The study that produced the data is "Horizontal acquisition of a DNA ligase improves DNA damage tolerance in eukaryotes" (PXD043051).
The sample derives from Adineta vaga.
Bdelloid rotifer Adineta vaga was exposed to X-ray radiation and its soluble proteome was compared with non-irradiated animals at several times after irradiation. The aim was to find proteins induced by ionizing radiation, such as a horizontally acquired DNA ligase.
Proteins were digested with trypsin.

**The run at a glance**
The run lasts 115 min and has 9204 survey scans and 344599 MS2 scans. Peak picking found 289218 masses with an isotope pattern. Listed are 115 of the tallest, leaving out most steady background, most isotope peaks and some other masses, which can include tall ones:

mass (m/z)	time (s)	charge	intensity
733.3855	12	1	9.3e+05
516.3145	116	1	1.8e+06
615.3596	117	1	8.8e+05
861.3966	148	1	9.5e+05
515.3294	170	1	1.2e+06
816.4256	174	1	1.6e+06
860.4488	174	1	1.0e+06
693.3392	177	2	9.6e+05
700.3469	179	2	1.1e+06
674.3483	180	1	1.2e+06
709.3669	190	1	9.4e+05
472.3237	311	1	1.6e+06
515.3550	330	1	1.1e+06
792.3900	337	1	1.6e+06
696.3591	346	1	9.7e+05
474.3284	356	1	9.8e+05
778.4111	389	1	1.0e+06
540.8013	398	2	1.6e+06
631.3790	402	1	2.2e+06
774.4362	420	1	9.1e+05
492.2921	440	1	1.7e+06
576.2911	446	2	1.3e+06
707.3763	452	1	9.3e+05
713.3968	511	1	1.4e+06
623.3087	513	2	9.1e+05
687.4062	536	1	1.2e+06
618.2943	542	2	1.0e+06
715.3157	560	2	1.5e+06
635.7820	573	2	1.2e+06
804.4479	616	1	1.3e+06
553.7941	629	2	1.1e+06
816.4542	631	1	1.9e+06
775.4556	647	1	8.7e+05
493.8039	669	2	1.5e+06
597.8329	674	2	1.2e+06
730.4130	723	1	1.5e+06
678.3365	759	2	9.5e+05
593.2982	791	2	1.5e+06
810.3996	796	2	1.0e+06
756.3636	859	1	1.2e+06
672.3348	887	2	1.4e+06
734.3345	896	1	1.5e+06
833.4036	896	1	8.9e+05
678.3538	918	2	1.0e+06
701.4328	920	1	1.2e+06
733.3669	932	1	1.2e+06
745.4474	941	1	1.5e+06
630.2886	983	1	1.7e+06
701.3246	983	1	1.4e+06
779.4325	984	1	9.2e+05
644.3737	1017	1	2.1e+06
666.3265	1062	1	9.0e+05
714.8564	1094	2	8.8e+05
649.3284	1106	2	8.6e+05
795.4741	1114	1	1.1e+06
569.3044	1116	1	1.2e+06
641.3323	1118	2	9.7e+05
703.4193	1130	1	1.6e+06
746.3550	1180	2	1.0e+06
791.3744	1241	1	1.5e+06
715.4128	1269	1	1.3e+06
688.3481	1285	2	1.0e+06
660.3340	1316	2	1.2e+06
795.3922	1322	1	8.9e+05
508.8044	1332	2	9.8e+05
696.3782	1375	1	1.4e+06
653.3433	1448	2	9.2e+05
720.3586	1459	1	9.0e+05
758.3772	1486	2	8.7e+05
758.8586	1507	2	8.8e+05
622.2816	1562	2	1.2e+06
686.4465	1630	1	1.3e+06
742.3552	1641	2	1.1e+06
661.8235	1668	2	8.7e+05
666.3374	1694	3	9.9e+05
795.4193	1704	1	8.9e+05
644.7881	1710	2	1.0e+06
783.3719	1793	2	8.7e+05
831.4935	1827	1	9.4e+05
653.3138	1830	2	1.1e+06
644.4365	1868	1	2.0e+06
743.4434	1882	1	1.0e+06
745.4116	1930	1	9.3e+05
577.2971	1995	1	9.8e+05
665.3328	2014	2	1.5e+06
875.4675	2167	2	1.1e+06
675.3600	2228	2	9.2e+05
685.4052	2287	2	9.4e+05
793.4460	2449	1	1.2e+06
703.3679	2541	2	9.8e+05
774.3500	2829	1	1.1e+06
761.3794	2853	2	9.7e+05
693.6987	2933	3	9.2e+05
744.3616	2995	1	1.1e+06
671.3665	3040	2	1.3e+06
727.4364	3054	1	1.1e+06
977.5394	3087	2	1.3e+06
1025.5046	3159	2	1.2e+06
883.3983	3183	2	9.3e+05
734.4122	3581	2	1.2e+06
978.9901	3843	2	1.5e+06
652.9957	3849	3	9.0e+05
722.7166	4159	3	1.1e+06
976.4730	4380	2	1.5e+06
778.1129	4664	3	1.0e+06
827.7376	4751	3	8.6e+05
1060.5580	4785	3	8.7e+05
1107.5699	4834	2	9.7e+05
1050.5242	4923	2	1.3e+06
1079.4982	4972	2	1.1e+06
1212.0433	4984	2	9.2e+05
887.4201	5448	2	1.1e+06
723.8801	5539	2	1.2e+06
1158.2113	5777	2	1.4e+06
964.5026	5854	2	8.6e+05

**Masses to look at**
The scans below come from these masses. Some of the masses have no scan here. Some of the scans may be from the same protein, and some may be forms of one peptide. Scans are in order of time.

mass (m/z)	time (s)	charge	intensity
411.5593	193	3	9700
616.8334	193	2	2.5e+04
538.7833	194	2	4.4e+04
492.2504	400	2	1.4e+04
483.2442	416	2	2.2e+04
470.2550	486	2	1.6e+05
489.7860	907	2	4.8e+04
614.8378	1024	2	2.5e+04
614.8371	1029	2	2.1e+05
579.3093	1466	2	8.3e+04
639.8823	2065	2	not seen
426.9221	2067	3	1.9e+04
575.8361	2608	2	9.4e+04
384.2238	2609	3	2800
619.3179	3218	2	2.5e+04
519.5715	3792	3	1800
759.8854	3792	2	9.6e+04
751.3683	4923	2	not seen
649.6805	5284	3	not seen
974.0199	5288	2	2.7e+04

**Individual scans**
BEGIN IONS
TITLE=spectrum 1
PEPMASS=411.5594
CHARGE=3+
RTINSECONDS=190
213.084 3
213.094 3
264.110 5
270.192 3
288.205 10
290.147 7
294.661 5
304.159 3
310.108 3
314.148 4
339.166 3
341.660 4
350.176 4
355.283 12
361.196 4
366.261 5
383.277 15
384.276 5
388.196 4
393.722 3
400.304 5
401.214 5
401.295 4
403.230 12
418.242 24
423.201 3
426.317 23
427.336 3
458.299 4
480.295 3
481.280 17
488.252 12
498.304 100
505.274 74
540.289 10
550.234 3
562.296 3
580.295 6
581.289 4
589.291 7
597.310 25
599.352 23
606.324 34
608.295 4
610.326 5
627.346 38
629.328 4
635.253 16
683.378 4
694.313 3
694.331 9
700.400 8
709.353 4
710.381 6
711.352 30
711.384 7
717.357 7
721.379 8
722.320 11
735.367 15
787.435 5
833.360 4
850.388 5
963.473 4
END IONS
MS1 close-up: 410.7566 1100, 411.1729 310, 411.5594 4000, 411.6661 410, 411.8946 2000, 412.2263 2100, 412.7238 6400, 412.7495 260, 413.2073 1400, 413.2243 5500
Putative IDs:
* RIIDETSKDR (99%)
Matched peaks: 498.304 (b4); 505.274 (y4); 627.346 (b5); 606.324 (y5); 418.242 (y3); 599.352 (a5); 481.280 (b4-NH3); 735.367 (y6); 383.277 (b3); 355.283 (a3); 488.252 (y4-NH3); 290.147 (y2); 717.357 (y6-H2O); 589.291 (y5-NH3); 710.381 (b6-H2O); 850.388 (y7); 610.326 (b5-NH3); 401.214 (y3-NH3); 294.661 (y5-H2O++); 963.473 (y8); 833.360 (y7-NH3); 480.295 (b4-H2O); 270.192 (b2)

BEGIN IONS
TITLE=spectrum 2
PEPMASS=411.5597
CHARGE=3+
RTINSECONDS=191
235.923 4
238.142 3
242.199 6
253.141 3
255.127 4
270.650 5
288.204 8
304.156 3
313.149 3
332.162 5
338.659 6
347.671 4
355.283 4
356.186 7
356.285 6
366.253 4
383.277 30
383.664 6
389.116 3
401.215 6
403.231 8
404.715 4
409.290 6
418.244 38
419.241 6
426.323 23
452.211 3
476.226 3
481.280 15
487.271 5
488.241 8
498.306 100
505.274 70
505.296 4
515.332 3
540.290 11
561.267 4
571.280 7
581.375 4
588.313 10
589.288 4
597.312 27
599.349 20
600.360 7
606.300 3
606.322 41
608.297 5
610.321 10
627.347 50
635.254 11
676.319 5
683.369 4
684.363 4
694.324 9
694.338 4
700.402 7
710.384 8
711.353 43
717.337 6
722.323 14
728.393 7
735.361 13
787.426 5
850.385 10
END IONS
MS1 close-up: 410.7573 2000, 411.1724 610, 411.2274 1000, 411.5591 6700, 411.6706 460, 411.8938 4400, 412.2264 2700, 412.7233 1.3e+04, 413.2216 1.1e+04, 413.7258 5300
The same precursor as scan 1 and at about the same time. The peaks in common include scan 1's b3, b4, b5, y3, y4, y5, y6 and y7.
Putative IDs:
* RIIDETSKDR (99%)
Matched peaks: 498.306 (b4); 505.274 (y4); 627.347 (b5); 606.322 (y5); 418.244 (y3); 383.277 (b3); 599.349 (a5); 481.280 (b4-NH3); 735.361 (y6); 850.385 (y7); 610.321 (b5-NH3); 588.313 (y5-H2O); 710.384 (b6-H2O); 356.186 (b6-NH3++); 728.393 (b6); 700.402 (a6); 242.199 (a2); 401.215 (y3-NH3); 355.283 (a3); 366.253 (b3-NH3); 253.141 (y4++)

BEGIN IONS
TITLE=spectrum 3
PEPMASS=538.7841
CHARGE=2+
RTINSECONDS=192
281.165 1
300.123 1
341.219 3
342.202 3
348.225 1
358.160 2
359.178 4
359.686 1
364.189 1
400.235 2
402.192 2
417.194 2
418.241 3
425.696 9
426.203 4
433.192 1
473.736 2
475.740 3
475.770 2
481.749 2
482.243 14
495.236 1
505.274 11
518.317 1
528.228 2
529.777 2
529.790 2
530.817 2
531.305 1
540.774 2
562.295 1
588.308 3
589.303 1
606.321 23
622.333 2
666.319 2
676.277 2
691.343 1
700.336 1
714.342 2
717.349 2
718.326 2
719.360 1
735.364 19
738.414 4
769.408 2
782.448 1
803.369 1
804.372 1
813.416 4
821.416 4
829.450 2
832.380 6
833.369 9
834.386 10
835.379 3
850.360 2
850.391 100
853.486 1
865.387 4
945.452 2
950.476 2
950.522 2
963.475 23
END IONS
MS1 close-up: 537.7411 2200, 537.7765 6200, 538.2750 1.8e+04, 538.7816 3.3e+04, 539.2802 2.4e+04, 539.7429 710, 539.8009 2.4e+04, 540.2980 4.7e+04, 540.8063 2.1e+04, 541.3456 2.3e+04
Compared with scan 1, the neutral mass is about 156.10 Da lighter. Recurring here: scan 1's y3, y4, y5, y6, y7 and y8. Moved by the same mass: scan 1's b4 to 342.202 (b3 here).
Putative IDs:
* IIDETSKDR (99%)
Matched peaks: 850.391 (y7); 963.475 (y8); 606.321 (y5); 735.364 (y6); 482.243 (y8++); 505.274 (y4); 833.369 (y7-NH3); 425.696 (y7++); 832.380 (y7-H2O); 359.178 (y6-H2O++); 418.241 (y3); 588.308 (y5-H2O); 342.202 (b3); 769.408 (b7-H2O); 529.777 (p-H2O++); 717.349 (y6-H2O); 358.160 (internal-IDE)

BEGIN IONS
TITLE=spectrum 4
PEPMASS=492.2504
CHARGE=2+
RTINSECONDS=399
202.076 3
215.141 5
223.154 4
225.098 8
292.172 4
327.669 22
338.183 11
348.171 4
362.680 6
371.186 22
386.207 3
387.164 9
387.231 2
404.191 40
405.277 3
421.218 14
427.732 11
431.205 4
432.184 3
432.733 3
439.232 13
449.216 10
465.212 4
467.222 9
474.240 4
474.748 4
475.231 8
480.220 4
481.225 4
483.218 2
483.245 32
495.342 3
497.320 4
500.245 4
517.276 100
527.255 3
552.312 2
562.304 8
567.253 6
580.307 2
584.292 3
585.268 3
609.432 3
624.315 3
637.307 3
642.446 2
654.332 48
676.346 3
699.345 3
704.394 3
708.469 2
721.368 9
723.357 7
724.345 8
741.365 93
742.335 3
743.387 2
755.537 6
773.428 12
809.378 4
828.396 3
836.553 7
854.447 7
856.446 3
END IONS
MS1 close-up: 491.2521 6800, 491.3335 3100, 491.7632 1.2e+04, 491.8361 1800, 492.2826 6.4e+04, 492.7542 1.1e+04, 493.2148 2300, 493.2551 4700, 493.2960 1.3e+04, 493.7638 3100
Putative IDs:
* ELSHLNDR (99%)
Matched peaks: 517.276 (y4); 741.365 (y6); 654.332 (y5); 404.191 (y3); 483.245 (p-H2O++); 371.186 (y6++); 327.669 (y5++); 439.232 (a4); 427.732 (y7++); 338.183 (internal-LSH); 449.216 (b4-H2O); 387.164 (y3-NH3); 467.222 (b4); 724.345 (y6-NH3); 562.304 (b5-H2O); 225.098 (internal-SH); 723.357 (y6-H2O); 854.447 (y7); 215.141 (a2); 809.378 (b7); 500.245 (y4-NH3); 480.220 (internal-HLND); 637.307 (y5-NH3); 676.346 (b6-H2O); 552.312 (a5); 580.307 (b5)

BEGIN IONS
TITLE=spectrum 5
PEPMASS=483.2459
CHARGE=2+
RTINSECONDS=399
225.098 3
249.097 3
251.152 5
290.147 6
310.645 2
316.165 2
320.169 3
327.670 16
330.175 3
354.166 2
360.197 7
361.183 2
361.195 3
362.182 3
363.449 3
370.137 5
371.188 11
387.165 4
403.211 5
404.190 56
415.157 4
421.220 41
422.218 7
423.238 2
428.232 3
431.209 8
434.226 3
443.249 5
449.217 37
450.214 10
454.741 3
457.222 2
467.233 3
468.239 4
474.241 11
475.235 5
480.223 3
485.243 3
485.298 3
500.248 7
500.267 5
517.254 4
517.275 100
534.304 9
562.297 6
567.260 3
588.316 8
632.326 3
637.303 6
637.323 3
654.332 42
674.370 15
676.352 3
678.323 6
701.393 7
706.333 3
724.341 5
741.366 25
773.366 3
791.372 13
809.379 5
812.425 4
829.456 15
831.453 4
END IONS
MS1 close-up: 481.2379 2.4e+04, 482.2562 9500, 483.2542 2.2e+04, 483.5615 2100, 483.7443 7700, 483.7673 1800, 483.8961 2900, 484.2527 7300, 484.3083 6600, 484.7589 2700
Relative to scan 4, the neutral mass is about 18.01 Da lighter. The peaks in common include scan 4's y3, y4, y5, y5++, y6 and y6++. Moved by the same mass: scan 4's b4 to 449.217, b5 to 562.297, b7 to 791.372.
Putative IDs:
* (pyro)-ELSHLNDR (70%)
Matched peaks: 517.275 (y4); 404.190 (y3); 654.332 (y5); 421.220 (a4); 449.217 (b4); 741.366 (y6); 327.670 (y5++); 791.372 (b7); 474.241 (p-H2O++); 371.188 (y6++); 534.304 (a5); 431.209 (b4-H2O); 500.248 (y4-NH3); 562.297 (b5); 637.303 (y5-NH3); 290.147 (y2); 251.152 (internal-HL); 724.341 (y6-NH3); 387.165 (y3-NH3); 480.223 (internal-HLND); 225.098 (internal-SH); 676.352 (b6); 362.182 (y6-H2O++); 773.366 (b7-H2O)

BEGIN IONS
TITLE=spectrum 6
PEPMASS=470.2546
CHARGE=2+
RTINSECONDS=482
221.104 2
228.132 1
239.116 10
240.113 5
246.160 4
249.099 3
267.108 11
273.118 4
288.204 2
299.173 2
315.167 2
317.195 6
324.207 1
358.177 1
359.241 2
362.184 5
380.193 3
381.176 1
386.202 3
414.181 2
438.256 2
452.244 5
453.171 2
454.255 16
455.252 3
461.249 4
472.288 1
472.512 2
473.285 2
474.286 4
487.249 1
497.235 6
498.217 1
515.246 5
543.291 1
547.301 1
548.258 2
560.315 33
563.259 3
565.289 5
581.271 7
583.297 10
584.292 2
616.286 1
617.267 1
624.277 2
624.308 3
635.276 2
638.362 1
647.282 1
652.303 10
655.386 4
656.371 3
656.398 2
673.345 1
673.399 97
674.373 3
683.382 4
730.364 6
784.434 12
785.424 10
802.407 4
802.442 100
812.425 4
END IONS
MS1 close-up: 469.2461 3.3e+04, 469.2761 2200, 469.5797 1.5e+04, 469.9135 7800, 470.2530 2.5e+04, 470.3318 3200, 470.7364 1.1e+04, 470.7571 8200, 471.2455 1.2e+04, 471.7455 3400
Putative IDs:
* HELSNAIR (99%)
Matched peaks: 802.442 (y7); 673.399 (y6); 560.315 (y5); 784.434 (y7-H2O); 267.108 (b2); 785.424 (y7-NH3); 652.303 (b6); 239.116 (a2); 581.271 (b5); 362.184 (b3-H2O); 461.249 (p-H2O++); 655.386 (y6-H2O); 273.118 (internal-SNA); 249.099 (b2-H2O); 624.308 (a6); 386.202 (internal-LSNA); 380.193 (b3); 656.371 (y6-NH3); 563.259 (b5-H2O); 359.241 (y3); 635.276 (b6-NH3); 315.167 (internal-LSN); 473.285 (y4); 299.173 (internal-NAI); 288.204 (y2); 543.291 (y5-NH3)

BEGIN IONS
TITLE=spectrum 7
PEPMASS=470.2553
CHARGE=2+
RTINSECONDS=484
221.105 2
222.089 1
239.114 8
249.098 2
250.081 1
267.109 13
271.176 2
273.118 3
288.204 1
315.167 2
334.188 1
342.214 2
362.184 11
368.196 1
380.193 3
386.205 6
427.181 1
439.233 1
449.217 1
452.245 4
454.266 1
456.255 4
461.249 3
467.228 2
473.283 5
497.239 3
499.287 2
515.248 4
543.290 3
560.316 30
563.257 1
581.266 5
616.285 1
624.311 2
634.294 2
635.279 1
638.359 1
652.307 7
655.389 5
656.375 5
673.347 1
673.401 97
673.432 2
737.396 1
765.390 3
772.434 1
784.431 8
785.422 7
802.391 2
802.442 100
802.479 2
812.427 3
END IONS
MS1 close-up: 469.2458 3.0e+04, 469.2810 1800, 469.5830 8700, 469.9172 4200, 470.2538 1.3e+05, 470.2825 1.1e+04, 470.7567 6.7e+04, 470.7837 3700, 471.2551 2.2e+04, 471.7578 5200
The same precursor as scan 6 and at about the same time. The peaks in common include that scan's b3, b5, b6, y2, y4, y5, y6 and y7.
Putative IDs:
* HELSNAIR (99%)
Matched peaks: 802.442 (y7); 673.401 (y6); 560.316 (y5); 267.109 (b2); 362.184 (b3-H2O); 239.114 (a2); 784.431 (y7-H2O); 652.307 (b6); 785.422 (y7-NH3); 386.205 (internal-LSNA); 656.375 (y6-NH3); 655.389 (y6-H2O); 473.283 (y4); 581.266 (b5); 456.255 (y4-NH3); 380.193 (b3); 461.249 (p-H2O++); 543.290 (y5-NH3); 273.118 (internal-SNA); 765.390 (b7); 249.098 (b2-H2O); 271.176 (y2-NH3); 624.311 (a6); 634.294 (b6-H2O); 342.214 (y3-NH3); 315.167 (internal-LSN); 467.228 (b4); 439.233 (a4); 563.257 (b5-H2O); 288.204 (y2); 449.217 (b4-H2O); 737.396 (a7); 635.279 (b6-NH3)

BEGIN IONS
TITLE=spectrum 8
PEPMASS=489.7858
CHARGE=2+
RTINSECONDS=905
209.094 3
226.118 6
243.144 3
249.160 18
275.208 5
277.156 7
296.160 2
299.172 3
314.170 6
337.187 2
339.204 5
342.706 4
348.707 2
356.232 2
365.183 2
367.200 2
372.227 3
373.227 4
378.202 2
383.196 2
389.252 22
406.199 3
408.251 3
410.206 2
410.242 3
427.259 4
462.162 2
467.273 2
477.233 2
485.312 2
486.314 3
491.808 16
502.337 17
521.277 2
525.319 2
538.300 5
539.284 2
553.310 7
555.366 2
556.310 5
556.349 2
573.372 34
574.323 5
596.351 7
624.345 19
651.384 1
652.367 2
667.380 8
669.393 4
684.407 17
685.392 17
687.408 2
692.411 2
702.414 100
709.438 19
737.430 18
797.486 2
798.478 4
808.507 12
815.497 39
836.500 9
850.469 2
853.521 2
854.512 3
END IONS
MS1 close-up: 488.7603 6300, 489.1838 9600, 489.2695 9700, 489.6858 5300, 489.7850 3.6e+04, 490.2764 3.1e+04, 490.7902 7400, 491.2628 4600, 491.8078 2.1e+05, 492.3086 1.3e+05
Putative IDs:
* YLEALNKK (99%)
Matched peaks: 702.414 (y6); 815.497 (y7); 573.372 (y5); 389.252 (y3); 249.160 (a2); 502.337 (y4); 684.407 (y6-H2O); 685.392 (y6-NH3); 277.156 (b2); 314.170 (internal-LEA); 275.208 (y2); 427.259 (internal-LEAL); 798.478 (y7-NH3); 342.706 (y6-H2O++); 299.172 (internal-ALN); 372.227 (y3-NH3); 243.144 (internal-NK); 408.251 (y7++); 406.199 (b3); 296.160 (internal-LEA-H2O); 485.312 (y4-NH3); 378.202 (a3); 477.233 (b4); 797.486 (y7-H2O); 556.349 (y5-NH3); 356.232 (internal-LNK)

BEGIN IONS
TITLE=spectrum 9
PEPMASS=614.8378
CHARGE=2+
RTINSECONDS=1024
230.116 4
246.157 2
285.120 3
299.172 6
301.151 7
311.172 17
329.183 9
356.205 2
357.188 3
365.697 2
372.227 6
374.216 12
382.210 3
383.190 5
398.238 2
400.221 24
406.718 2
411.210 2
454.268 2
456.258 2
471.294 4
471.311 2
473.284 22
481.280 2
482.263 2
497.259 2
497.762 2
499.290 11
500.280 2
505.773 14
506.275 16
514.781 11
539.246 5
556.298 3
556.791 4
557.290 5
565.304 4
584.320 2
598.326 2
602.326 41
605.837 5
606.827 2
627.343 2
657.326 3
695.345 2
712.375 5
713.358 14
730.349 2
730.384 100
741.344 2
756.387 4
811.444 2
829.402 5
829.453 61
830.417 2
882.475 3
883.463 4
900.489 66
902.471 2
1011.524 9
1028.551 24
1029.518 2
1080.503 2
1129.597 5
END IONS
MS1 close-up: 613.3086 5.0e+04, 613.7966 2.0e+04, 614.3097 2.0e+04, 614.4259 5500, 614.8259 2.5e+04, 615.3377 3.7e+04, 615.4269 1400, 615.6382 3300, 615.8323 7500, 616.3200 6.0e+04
Putative IDs:
* VTQAVQEVQAR (99%)
Matched peaks: 730.384 (y6); 900.489 (y8); 829.453 (y7); 602.326 (y5); 1028.551 (y9); 400.221 (b4); 473.284 (y4); 311.172 (b3-H2O); 506.275 (y9-H2O++ iso1); 713.358 (y6-NH3); 505.773 (y9-H2O++); 374.216 (y3); 514.781 (y9++); 499.290 (b5); 329.183 (b3); 1011.524 (y9-NH3); 301.151 (internal-TQA); 299.172 (internal-QAV); 372.227 (a4); 712.375 (y6-H2O); 605.837 (p-H2O++); 1129.597 (y10); 383.190 (b4-NH3); 557.290 (y10-NH3++ iso1); 883.463 (y8-NH3); 471.294 (a5); 756.387 (b7); 565.304 (y10++); 556.791 (y10-NH3++); 556.298 (y10-H2O++); 382.210 (b4-H2O); 882.475 (y8-H2O); 357.188 (y3-NH3); 456.258 (y4-NH3); 406.718 (y7-NH3++); 246.157 (y2); 584.320 (y5-H2O); 356.205 (y3-H2O); 482.263 (b5-NH3); 627.343 (b6); 365.697 (y6++); 811.444 (y7-H2O); 481.280 (b5-H2O)

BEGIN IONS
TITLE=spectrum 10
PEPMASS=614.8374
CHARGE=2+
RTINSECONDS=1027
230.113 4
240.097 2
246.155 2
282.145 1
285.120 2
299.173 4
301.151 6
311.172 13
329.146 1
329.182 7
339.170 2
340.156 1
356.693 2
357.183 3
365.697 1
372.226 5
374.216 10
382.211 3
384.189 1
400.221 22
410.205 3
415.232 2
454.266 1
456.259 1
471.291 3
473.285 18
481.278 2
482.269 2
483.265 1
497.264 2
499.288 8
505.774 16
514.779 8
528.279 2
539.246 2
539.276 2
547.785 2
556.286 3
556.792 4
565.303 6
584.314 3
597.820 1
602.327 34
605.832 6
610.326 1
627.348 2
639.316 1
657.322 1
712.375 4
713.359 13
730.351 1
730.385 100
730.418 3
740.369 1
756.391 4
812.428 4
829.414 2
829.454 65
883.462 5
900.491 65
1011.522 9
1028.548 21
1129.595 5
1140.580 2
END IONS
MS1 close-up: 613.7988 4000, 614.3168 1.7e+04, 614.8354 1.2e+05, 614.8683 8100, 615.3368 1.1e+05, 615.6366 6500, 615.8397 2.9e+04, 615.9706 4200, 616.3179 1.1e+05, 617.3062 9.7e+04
Same precursor as scan 9 and at about the same time. Shared peaks include that scan's y6, y6++, y7, y8, y9, y9++, y10 and y10++.
Putative IDs:
* VTQAVQEVQAR (99%)
Matched peaks: 730.385 (y6); 900.491 (y8); 829.454 (y7); 602.327 (y5); 400.221 (b4); 1028.548 (y9); 473.285 (y4); 505.774 (y9-H2O++); 311.172 (b3-H2O); 713.359 (y6-NH3); 374.216 (y3); 1011.522 (y9-NH3); 499.288 (b5); 514.779 (y9++); 329.182 (b3); 301.151 (internal-TQA); 565.303 (y10++); 605.832 (p-H2O++); 883.462 (y8-NH3); 1129.595 (y10); 372.226 (a4); 712.375 (y6-H2O); 812.428 (y7-NH3); 556.792 (y10-NH3++); 299.173 (internal-QAV); 756.391 (b7); 230.113 (internal-TQ); 471.291 (a5); 382.211 (b4-H2O); 584.314 (y5-H2O); 246.155 (y2); 481.278 (b5-H2O); 627.348 (b6); 356.693 (y6-H2O++); 415.232 (y7++); 365.697 (y6++); 610.326 (b6-NH3); 456.259 (y4-NH3)

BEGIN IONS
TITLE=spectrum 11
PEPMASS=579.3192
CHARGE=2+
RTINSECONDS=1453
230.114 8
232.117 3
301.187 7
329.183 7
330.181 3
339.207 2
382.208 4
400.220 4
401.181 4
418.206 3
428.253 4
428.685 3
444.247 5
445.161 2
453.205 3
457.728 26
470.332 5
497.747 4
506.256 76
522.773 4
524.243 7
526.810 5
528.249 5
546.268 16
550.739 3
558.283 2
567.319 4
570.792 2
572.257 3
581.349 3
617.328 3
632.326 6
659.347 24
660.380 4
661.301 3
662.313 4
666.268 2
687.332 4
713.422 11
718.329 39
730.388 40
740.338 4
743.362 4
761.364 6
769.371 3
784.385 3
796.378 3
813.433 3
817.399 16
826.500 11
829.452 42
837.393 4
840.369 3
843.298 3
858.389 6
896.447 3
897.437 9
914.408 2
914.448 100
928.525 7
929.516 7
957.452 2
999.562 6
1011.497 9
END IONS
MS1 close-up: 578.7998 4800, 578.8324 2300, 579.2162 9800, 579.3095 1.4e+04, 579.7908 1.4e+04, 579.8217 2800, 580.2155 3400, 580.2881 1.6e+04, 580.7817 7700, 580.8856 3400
Putative IDs:
* SAAVVAIQENR (99%)
Matched peaks: 829.452 (y7); 730.388 (y6); 659.347 (y5); 546.268 (y4); 230.114 (b3); 301.187 (a4); 329.183 (b4); 928.525 (y8); 999.562 (y9); 528.249 (y4-H2O); 428.253 (b5); 401.181 (y3-NH3); 330.181 (y5++); 418.206 (y3)
Probable second peptide in the scan: FPPVGHAYDR, 2+, precursor 579.79. Ions: 718.329 (y6); 817.399 (y7); 914.448 (y8); 1011.497 (y9)

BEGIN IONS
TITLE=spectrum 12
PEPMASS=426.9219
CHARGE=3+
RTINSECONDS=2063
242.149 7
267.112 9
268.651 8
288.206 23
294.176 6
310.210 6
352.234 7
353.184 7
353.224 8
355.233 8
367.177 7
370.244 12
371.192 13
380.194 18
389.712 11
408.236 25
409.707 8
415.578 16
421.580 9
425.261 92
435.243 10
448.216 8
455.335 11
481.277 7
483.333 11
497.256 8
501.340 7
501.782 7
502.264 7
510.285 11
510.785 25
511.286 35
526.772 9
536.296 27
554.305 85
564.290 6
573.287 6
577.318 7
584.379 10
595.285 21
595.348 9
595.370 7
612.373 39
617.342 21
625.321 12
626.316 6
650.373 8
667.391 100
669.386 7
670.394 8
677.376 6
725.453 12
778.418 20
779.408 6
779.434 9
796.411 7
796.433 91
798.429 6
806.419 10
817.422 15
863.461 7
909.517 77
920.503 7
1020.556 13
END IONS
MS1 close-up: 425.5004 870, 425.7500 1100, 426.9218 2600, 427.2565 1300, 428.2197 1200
Putative IDs:
* KLQLELEHLR (99%)
Matched peaks: 667.391 (y5); 425.261 (y3); 796.433 (y6); 554.305 (y4); 909.517 (y7); 612.373 (b5); 536.296 (y4-H2O); 510.785 (y8-NH3++); 408.236 (y3-NH3); 288.206 (y2); 778.418 (y6-H2O); 380.194 (internal-LEH); 1020.556 (y8-NH3); 371.192 (internal-QLE); 725.453 (b6); 370.244 (b3); 483.333 (b4); 389.712 (y6-H2O++); 455.335 (a4); 510.285 (y8-H2O++); 584.379 (a5); 595.348 (b5-NH3); 355.233 (internal-LQL); 268.651 (y4-H2O++); 650.373 (y5-NH3); 353.224 (b3-NH3); 242.149 (internal-LQ); 353.184 (internal-QLE-H2O); 352.234 (b3-H2O); 779.408 (y6-NH3)

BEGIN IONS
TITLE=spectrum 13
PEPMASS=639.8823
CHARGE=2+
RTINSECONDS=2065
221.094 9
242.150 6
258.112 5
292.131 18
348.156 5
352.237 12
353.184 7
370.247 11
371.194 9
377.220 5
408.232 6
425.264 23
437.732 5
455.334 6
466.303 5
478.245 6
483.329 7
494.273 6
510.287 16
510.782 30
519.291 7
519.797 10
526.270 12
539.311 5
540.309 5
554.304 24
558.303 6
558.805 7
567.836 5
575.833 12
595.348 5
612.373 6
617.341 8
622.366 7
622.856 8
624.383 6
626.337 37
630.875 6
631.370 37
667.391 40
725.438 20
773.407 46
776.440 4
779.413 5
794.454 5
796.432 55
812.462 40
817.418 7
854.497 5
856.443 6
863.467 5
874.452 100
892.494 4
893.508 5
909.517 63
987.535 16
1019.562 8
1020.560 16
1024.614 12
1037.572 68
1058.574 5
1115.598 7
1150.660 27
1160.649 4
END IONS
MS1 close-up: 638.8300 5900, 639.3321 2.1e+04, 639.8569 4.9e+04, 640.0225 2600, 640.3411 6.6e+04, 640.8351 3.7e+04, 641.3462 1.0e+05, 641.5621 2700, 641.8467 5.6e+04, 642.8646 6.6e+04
The same neutral mass as scan 12, in a different charge state and at about the same time. Recurring here: scan 12's b3, b4, b5, y3, y4, y5, y6 and y7.
Putative IDs:
* KLQLELEHLR (99%)
Matched peaks: 1037.572 (y8); 909.517 (y7); 796.432 (y6); 667.391 (y5); 631.370 (p-NH3++); 510.782 (y8-NH3++); 1150.660 (y9); 554.304 (y4); 425.264 (y3); 510.287 (y8-H2O++); 1020.560 (y8-NH3); 352.237 (b3-H2O); 575.833 (y9++); 370.247 (b3); 371.194 (internal-QLE); 1019.562 (y8-H2O); 483.329 (b4); 519.291 (y8++); 353.184 (internal-QLE-H2O); 612.373 (b5); 408.232 (y3-NH3); 630.875 (p-H2O++); 455.334 (a4); 242.150 (internal-LQ); 854.497 (b7); 466.303 (b4-NH3); 779.413 (y6-NH3); 595.348 (b5-NH3); 892.494 (y7-NH3)

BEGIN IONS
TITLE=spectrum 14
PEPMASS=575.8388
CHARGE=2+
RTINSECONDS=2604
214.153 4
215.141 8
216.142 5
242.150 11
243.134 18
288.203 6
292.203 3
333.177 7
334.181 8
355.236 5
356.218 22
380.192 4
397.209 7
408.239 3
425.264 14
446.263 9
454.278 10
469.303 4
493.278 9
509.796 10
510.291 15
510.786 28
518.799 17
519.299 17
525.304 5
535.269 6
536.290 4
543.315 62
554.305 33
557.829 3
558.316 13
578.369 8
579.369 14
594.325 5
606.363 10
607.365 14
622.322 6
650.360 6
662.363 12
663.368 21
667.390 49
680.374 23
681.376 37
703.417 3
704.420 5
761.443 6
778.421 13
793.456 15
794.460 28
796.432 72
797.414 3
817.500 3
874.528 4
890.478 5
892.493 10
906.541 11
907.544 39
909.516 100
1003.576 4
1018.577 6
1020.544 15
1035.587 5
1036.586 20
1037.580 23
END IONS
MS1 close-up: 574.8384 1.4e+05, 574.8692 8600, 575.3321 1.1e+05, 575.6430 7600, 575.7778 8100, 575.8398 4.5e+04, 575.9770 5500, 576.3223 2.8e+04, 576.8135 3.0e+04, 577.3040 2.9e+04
Compared with scan 12, this peptide measures about 128.08 Da lighter. The peaks in common include scan 12's y2, y3, y4, y5, y6 and y7.
Putative IDs:
* LQLELEHLR (90%)
Matched peaks: 909.516 (y7); 796.432 (y6); 667.390 (y5); 554.305 (y4); 1037.580 (y8); 1020.544 (y8-NH3); 510.291 (y8-H2O++); 425.264 (y3); 778.421 (y6-H2O); 242.150 (b2); 892.493 (y7-NH3); 493.278 (internal-LEHL); 446.263 (y7-H2O++); 288.203 (y2); 650.360 (y5-NH3); 355.236 (b3); 214.153 (a2); 380.192 (internal-LEH); 536.290 (y4-H2O); 408.239 (y3-NH3)
Probable second peptide in the scan: IELLHPLGEK, 2+, precursor 574.84. Ions: 243.134 (b2); 333.177 (y3); 356.218 (b3); 469.303 (b4); 543.315 (y5); 606.363 (b5); 680.374 (y6); 703.417 (b6); 793.456 (y7); 906.541 (y8); 1035.587 (y9)

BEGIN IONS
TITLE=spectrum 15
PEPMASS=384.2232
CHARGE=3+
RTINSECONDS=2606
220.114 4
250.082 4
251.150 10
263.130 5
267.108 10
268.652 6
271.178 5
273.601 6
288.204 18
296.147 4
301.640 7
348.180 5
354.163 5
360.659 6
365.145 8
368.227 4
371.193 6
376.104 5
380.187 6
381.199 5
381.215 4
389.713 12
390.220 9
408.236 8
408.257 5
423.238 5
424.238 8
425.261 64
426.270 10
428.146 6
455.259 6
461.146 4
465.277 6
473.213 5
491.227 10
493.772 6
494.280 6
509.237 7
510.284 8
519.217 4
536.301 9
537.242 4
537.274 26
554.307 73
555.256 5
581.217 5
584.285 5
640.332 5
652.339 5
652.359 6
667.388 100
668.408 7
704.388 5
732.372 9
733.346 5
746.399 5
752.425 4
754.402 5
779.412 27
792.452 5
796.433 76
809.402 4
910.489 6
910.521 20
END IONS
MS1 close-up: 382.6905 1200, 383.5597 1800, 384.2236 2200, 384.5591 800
Same neutral mass as scan 14, in a different charge state and at about the same time. Recurring here: scan 14's y2, y3, y4, y5 and y6.
Putative IDs:
* LQLELEHLR (99%)
Matched peaks: 667.388 (y5); 796.433 (y6); 554.307 (y4); 425.261 (y3); 779.412 (y6-NH3); 537.274 (y4-NH3); 288.204 (y2); 389.713 (y6-H2O++); 267.108 (internal-EH); 251.150 (internal-HL); 536.301 (y4-H2O); 408.236 (y3-NH3); 510.284 (y8-H2O++); 509.237 (internal-ELEH); 455.259 (y7++); 268.652 (y4-H2O++); 371.193 (internal-QLE); 271.178 (y2-NH3)

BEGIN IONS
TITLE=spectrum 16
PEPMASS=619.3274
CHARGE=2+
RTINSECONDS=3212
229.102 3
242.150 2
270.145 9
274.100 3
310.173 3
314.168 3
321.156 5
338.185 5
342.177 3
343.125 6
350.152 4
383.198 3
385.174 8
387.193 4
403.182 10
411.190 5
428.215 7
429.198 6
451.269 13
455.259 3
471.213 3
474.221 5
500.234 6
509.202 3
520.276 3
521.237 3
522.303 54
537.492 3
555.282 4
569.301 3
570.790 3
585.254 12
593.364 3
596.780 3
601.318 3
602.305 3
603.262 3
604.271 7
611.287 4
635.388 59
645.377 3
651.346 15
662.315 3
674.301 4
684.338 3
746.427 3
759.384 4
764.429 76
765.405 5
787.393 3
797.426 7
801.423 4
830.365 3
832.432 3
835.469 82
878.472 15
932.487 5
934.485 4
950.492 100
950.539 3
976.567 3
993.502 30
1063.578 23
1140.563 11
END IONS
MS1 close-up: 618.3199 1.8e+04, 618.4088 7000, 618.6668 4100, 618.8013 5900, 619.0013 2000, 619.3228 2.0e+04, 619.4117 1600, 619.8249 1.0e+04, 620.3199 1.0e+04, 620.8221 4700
Putative IDs:
* SSLDAEIAIYR (99%)
Matched peaks: 950.492 (y8); 835.469 (y7); 764.429 (y6); 635.388 (y5); 522.303 (y4); 1063.578 (y9); 451.269 (y3); 585.254 (b6-H2O); 403.182 (b4); 270.145 (b3-H2O); 385.174 (b4-H2O); 429.198 (internal-LDAE); 338.185 (y2); 474.221 (b5); 321.156 (y2-NH3); 932.487 (y8-H2O); 759.384 (a8); 787.393 (b8); 746.427 (y6-H2O); 603.262 (b6)

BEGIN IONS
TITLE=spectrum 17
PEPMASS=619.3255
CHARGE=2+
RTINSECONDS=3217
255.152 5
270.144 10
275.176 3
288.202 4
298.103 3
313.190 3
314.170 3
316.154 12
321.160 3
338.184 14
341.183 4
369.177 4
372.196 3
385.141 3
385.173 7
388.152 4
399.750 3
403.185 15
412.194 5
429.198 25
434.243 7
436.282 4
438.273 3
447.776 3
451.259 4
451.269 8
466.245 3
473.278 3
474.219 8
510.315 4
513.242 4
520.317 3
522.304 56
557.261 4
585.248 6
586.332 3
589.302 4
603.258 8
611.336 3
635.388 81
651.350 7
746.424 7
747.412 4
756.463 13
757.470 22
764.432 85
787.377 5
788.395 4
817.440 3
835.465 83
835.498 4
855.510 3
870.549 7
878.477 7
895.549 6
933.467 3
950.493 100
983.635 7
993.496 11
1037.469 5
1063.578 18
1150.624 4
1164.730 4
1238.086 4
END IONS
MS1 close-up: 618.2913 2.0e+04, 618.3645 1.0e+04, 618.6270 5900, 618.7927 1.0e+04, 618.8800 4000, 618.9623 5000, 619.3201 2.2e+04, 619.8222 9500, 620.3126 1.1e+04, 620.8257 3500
Same precursor as scan 16 and at about the same time. Shared peaks include that scan's y2, y3, y4, y5, y6, y7, y8 and y9.
Putative IDs:
* SSLDAEIAIYR (99%)
Matched peaks: 950.493 (y8); 764.432 (y6); 835.465 (y7); 635.388 (y5); 522.304 (y4); 429.198 (internal-LDAE); 1063.578 (y9); 403.185 (b4); 338.184 (y2); 270.144 (b3-H2O); 474.219 (b5); 451.269 (y3); 603.258 (b6); 434.243 (y3-NH3); 746.424 (y6-H2O); 385.173 (b4-H2O); 585.248 (b6-H2O); 787.377 (b8); 1150.624 (y10); 747.412 (y6-NH3); 321.160 (y2-NH3); 933.467 (y8-NH3); 314.170 (internal-AEI)

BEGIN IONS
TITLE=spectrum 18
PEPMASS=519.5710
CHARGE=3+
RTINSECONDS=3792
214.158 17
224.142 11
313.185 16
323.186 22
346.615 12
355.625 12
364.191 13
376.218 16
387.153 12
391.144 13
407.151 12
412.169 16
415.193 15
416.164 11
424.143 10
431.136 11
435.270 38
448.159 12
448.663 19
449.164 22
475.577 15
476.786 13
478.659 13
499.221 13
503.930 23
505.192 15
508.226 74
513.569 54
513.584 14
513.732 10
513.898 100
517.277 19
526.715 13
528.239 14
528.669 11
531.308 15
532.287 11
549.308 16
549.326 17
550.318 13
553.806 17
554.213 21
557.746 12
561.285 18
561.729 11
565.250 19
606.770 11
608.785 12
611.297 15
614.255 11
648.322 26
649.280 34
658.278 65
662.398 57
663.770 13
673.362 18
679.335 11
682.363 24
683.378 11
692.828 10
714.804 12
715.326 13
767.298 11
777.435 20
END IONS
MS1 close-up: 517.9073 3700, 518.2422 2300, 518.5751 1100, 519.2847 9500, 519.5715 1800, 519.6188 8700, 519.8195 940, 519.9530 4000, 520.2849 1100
Putative IDs:
* QLADNEADLNLFR + a calcium ion in place of two protons (+37.947 Da) (site open) (90%)
Matched peaks: 513.898 (p-NH3+++); 508.226 (y8++); 658.278 (y11++); 662.398 (y5); 513.569 (p-H2O+++); 435.270 (y3); 649.280 (y11-H2O++); 323.186 (y5-NH3++); 777.435 (y6); 565.250 (y9++); 214.158 (a2); 313.185 (b3); 549.308 (y4); 499.221 (y8-H2O++); 224.142 (b2-H2O); 614.255 (y10-NH3++); 532.287 (y4-NH3)

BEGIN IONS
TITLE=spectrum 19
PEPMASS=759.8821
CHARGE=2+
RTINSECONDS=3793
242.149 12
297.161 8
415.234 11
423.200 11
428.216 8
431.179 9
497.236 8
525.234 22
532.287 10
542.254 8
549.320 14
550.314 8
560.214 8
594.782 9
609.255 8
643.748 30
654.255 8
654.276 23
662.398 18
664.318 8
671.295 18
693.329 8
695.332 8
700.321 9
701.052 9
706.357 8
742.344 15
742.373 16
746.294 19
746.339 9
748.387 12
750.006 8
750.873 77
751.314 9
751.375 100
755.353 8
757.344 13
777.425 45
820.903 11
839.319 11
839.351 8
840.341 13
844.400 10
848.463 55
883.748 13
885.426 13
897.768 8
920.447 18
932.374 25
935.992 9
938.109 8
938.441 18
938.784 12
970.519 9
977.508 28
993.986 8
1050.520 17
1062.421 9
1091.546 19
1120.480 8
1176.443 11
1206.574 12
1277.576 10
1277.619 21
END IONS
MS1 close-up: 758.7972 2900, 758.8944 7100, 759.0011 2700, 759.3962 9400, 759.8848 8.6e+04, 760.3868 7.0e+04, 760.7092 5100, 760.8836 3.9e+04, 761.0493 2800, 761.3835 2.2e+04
Compared with scan 18, the neutral mass is about 37.94 Da lighter. Recurring here: scan 18's y4, y5 and y6.
Putative IDs:
* QLADNEADLNLFR (99%)
Matched peaks: 751.375 (p-NH3++); 750.873 (p-H2O++); 848.463 (y7); 777.425 (y6); 977.508 (y8); 654.276 (b6-NH3); 525.234 (b5-NH3); 1277.619 (y11); 1091.546 (y9); 671.295 (b6); 662.398 (y5); 742.344 (b7); 549.320 (y4); 840.341 (b8-NH3); 242.149 (b2); 1206.574 (y10); 532.287 (y4-NH3); 594.782 (y10-H2O++); 428.216 (b4); 839.351 (b8-H2O); 542.254 (b5)

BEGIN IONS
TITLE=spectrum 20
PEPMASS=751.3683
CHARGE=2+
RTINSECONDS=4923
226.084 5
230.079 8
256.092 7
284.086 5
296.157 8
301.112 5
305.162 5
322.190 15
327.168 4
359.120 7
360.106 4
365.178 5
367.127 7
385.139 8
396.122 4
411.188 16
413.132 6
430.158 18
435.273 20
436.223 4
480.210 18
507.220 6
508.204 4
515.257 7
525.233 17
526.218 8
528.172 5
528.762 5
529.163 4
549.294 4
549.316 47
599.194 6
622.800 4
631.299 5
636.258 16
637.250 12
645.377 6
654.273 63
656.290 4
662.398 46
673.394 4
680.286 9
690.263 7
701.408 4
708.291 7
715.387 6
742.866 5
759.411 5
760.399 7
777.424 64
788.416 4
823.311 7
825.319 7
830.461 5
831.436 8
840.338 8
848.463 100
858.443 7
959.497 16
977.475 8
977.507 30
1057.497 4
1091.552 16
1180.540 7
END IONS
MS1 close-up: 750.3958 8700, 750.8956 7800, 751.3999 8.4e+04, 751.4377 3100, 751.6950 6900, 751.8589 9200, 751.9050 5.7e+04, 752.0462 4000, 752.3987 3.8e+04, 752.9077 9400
Relative to scan 19, this peptide measures about 17.03 Da lighter. Recurring here: scan 19's y4, y5, y6, y7, y8 and y9. Shifted by that mass: scan 19's b4 to 411.188, b5 to 525.233, b6 to 654.273.
Putative IDs:
* (pyro)-QLADNEADLNLFR (99%)
Matched peaks: 848.463 (y7); 777.424 (y6); 654.273 (b6); 549.316 (y4); 662.398 (y5); 977.507 (y8); 435.273 (y3); 430.158 (internal-ADNE); 525.233 (b5); 411.188 (b4); 959.497 (y8-H2O); 636.258 (b6-H2O); 1091.552 (y9); 322.190 (y2); 637.250 (b6-NH3); 296.157 (b3); 831.436 (y7-NH3); 840.338 (b8); 230.079 (internal-DN); 359.120 (internal-DNE); 823.311 (b8-NH3); 1180.540 (b11); 760.399 (y6-NH3); 708.291 (b7-NH3); 507.220 (b5-H2O); 645.377 (y5-NH3); 305.162 (y2-NH3); 830.461 (y7-H2O); 759.411 (y6-H2O); 508.204 (b5-NH3)

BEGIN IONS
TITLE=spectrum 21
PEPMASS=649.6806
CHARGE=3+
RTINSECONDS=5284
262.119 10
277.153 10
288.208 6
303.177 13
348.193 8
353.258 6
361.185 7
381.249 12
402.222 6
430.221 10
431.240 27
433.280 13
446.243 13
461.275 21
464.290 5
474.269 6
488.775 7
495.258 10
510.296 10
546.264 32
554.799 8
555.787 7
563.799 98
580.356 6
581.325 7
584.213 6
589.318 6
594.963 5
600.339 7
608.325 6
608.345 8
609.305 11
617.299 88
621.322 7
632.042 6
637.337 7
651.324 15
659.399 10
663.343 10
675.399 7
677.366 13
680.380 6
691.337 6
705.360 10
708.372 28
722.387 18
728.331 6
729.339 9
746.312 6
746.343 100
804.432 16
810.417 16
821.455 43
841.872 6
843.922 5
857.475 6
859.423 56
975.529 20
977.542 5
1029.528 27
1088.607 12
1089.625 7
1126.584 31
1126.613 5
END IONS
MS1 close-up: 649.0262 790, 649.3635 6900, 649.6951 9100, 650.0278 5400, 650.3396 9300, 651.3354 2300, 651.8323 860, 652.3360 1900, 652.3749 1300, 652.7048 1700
Putative IDs:
* IYAIFNVPGLIEADQQR (99%)
Matched peaks: 746.343 (y6); 563.799 (y10++); 617.299 (y5); 859.423 (y7); 821.455 (b7); 546.264 (y4); 1126.584 (y10); 1029.528 (y9); 431.240 (y3); 461.275 (b4); 975.529 (b9); 722.387 (b6); 804.432 (b7-NH3); 433.280 (a4); 303.177 (y2); 381.249 (internal-PGLI); 1088.607 (b10); 705.360 (b6-NH3); 262.119 (internal-FN); 277.153 (b2); 430.221 (y7++); 510.296 (internal-PGLIE); 495.258 (internal-YAIF); 554.799 (y10-H2O++); 348.193 (b3); 608.345 (b5); 361.185 (internal-FNV); 581.325 (internal-PGLIEA); 728.331 (y6-H2O); 474.269 (internal-IFNV)

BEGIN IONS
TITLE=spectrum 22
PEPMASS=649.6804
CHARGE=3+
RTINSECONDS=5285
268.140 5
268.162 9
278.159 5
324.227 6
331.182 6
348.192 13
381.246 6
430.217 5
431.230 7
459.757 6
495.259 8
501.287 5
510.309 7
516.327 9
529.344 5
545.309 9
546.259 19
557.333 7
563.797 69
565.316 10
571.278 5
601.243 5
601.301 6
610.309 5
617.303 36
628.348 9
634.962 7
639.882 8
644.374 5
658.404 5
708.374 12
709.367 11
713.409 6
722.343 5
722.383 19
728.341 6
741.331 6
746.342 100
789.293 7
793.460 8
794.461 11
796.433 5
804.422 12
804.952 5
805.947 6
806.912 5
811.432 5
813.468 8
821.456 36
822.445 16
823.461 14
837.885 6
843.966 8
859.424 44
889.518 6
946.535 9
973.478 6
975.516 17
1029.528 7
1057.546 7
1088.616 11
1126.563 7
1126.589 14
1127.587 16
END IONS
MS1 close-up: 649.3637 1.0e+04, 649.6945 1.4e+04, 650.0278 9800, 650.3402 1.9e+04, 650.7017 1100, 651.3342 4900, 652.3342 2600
The same precursor as scan 21 and at about the same time. Recurring here: that scan's y4, y5, y6, y7, y7++, y9, y10 and y10++.
Putative IDs:
* IYAIFNVPGLIEADQQR (99%)
Matched peaks: 746.342 (y6); 563.797 (y10++); 859.424 (y7); 821.456 (b7); 617.303 (y5); 722.383 (b6); 546.259 (y4); 975.516 (b9); 1127.587 (y10 iso1); 1126.589 (y10); 348.192 (b3); 804.422 (b7-NH3); 1088.616 (b10); 793.460 (a7); 495.259 (internal-YAIF); 1029.528 (y9); 431.230 (y3); 728.341 (y6-H2O); 430.217 (y7++)

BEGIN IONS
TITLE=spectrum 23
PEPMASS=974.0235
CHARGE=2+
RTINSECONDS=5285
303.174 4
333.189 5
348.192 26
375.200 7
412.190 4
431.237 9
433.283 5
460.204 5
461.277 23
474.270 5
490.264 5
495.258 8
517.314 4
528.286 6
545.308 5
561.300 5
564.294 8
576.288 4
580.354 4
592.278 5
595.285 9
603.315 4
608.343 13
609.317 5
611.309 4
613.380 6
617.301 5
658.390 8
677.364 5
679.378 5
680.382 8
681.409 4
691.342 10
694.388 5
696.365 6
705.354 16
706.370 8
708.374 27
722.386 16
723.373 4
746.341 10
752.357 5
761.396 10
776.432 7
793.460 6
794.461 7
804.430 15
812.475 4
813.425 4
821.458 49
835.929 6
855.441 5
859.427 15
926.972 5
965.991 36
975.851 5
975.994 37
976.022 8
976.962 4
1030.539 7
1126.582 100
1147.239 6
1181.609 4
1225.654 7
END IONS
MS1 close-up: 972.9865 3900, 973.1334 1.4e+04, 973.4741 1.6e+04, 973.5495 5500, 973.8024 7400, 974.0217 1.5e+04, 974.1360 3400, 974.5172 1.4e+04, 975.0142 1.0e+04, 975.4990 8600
Same neutral mass as scan 21, at another charge and at about the same time. Shared peaks include scan 21's b6, b7, y2, y3, y5, y6, y7 and y10.
Putative IDs:
* IYAIFNVPGLIEADQQR (99%)
Matched peaks: 1126.582 (y10); 821.458 (b7); 348.192 (b3); 461.277 (b4); 705.354 (b6-NH3); 722.386 (b6); 859.427 (y7); 804.430 (b7-NH3); 608.343 (b5); 746.341 (y6); 431.237 (y3); 495.258 (internal-YAIF); 375.200 (internal-IFN); 1225.654 (y11); 793.460 (a7); 433.283 (a4); 474.270 (internal-IFNV); 617.301 (y5); 694.388 (a6); 580.354 (a5); 303.174 (y2)

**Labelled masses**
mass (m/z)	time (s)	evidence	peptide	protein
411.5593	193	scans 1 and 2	RIIDETSKDR	a variant or close relative of C2 domain-containing protein (A0A814XDI4)
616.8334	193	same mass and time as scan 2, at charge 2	RIIDETSKDR	a variant or close relative of C2 domain-containing protein (A0A814XDI4)
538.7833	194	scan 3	IIDETSKDR	C2 domain-containing protein (A0A814XDI4)
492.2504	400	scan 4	ELSHLNDR	C2 domain-containing protein (A0A814XDI4)
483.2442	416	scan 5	(pyro)-ELSHLNDR (uncertain)	C2 domain-containing protein (A0A814XDI4), if the peptide is right
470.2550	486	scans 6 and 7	HELSNAIR	a variant or close relative of C2 domain-containing protein (A0A814XDI4)
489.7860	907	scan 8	YLEALNKK	C2 domain-containing protein (A0A814XDI4)
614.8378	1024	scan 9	VTQAVQEVQAR	a variant or close relative of C2 domain-containing protein (A0A814XDI4)
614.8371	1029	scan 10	VTQAVQEVQAR	a variant or close relative of C2 domain-containing protein (A0A814XDI4)
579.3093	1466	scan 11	SAAVVAIQENR	C2 domain-containing protein (A0A814XDI4)
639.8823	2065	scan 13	KLQLELEHLR	C2 domain-containing protein (A0A814XDI4)
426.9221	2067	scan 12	KLQLELEHLR	C2 domain-containing protein (A0A814XDI4)
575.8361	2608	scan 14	LQLELEHLR	C2 domain-containing protein (A0A814XDI4)
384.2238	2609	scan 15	LQLELEHLR	C2 domain-containing protein (A0A814XDI4)
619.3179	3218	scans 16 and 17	SSLDAEIAIYR	a variant or close relative of C2 domain-containing protein (A0A814XDI4)
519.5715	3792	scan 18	QLADNEADLNLFR, carrying a calcium ion in place of two protons (+37.947 Da) at an undetermined site	C2 domain-containing protein (A0A814XDI4)
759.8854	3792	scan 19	QLADNEADLNLFR	C2 domain-containing protein (A0A814XDI4)
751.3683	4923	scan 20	(pyro)-QLADNEADLNLFR	C2 domain-containing protein (A0A814XDI4)
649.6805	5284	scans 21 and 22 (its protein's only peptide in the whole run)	IYAIFNVPGLIEADQQR	AIG1-type G domain-containing protein (A0A815LEV1) (rests on one peptide)
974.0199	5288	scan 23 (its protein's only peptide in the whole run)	IYAIFNVPGLIEADQQR	AIG1-type G domain-containing protein (A0A815LEV1) (rests on one peptide)

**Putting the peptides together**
- Scans 1, 2, 3, 4, 6, 7, 8, 9, 10, 11, 12, 13, 14, 15, 16, 17, 18, 19 and 20: 11 peptides of C2 domain-containing protein (VCS650_LOCUS26268, A0A814XDI4, Adineta steineri) or of its close relatives. Scan 5 may belong here too.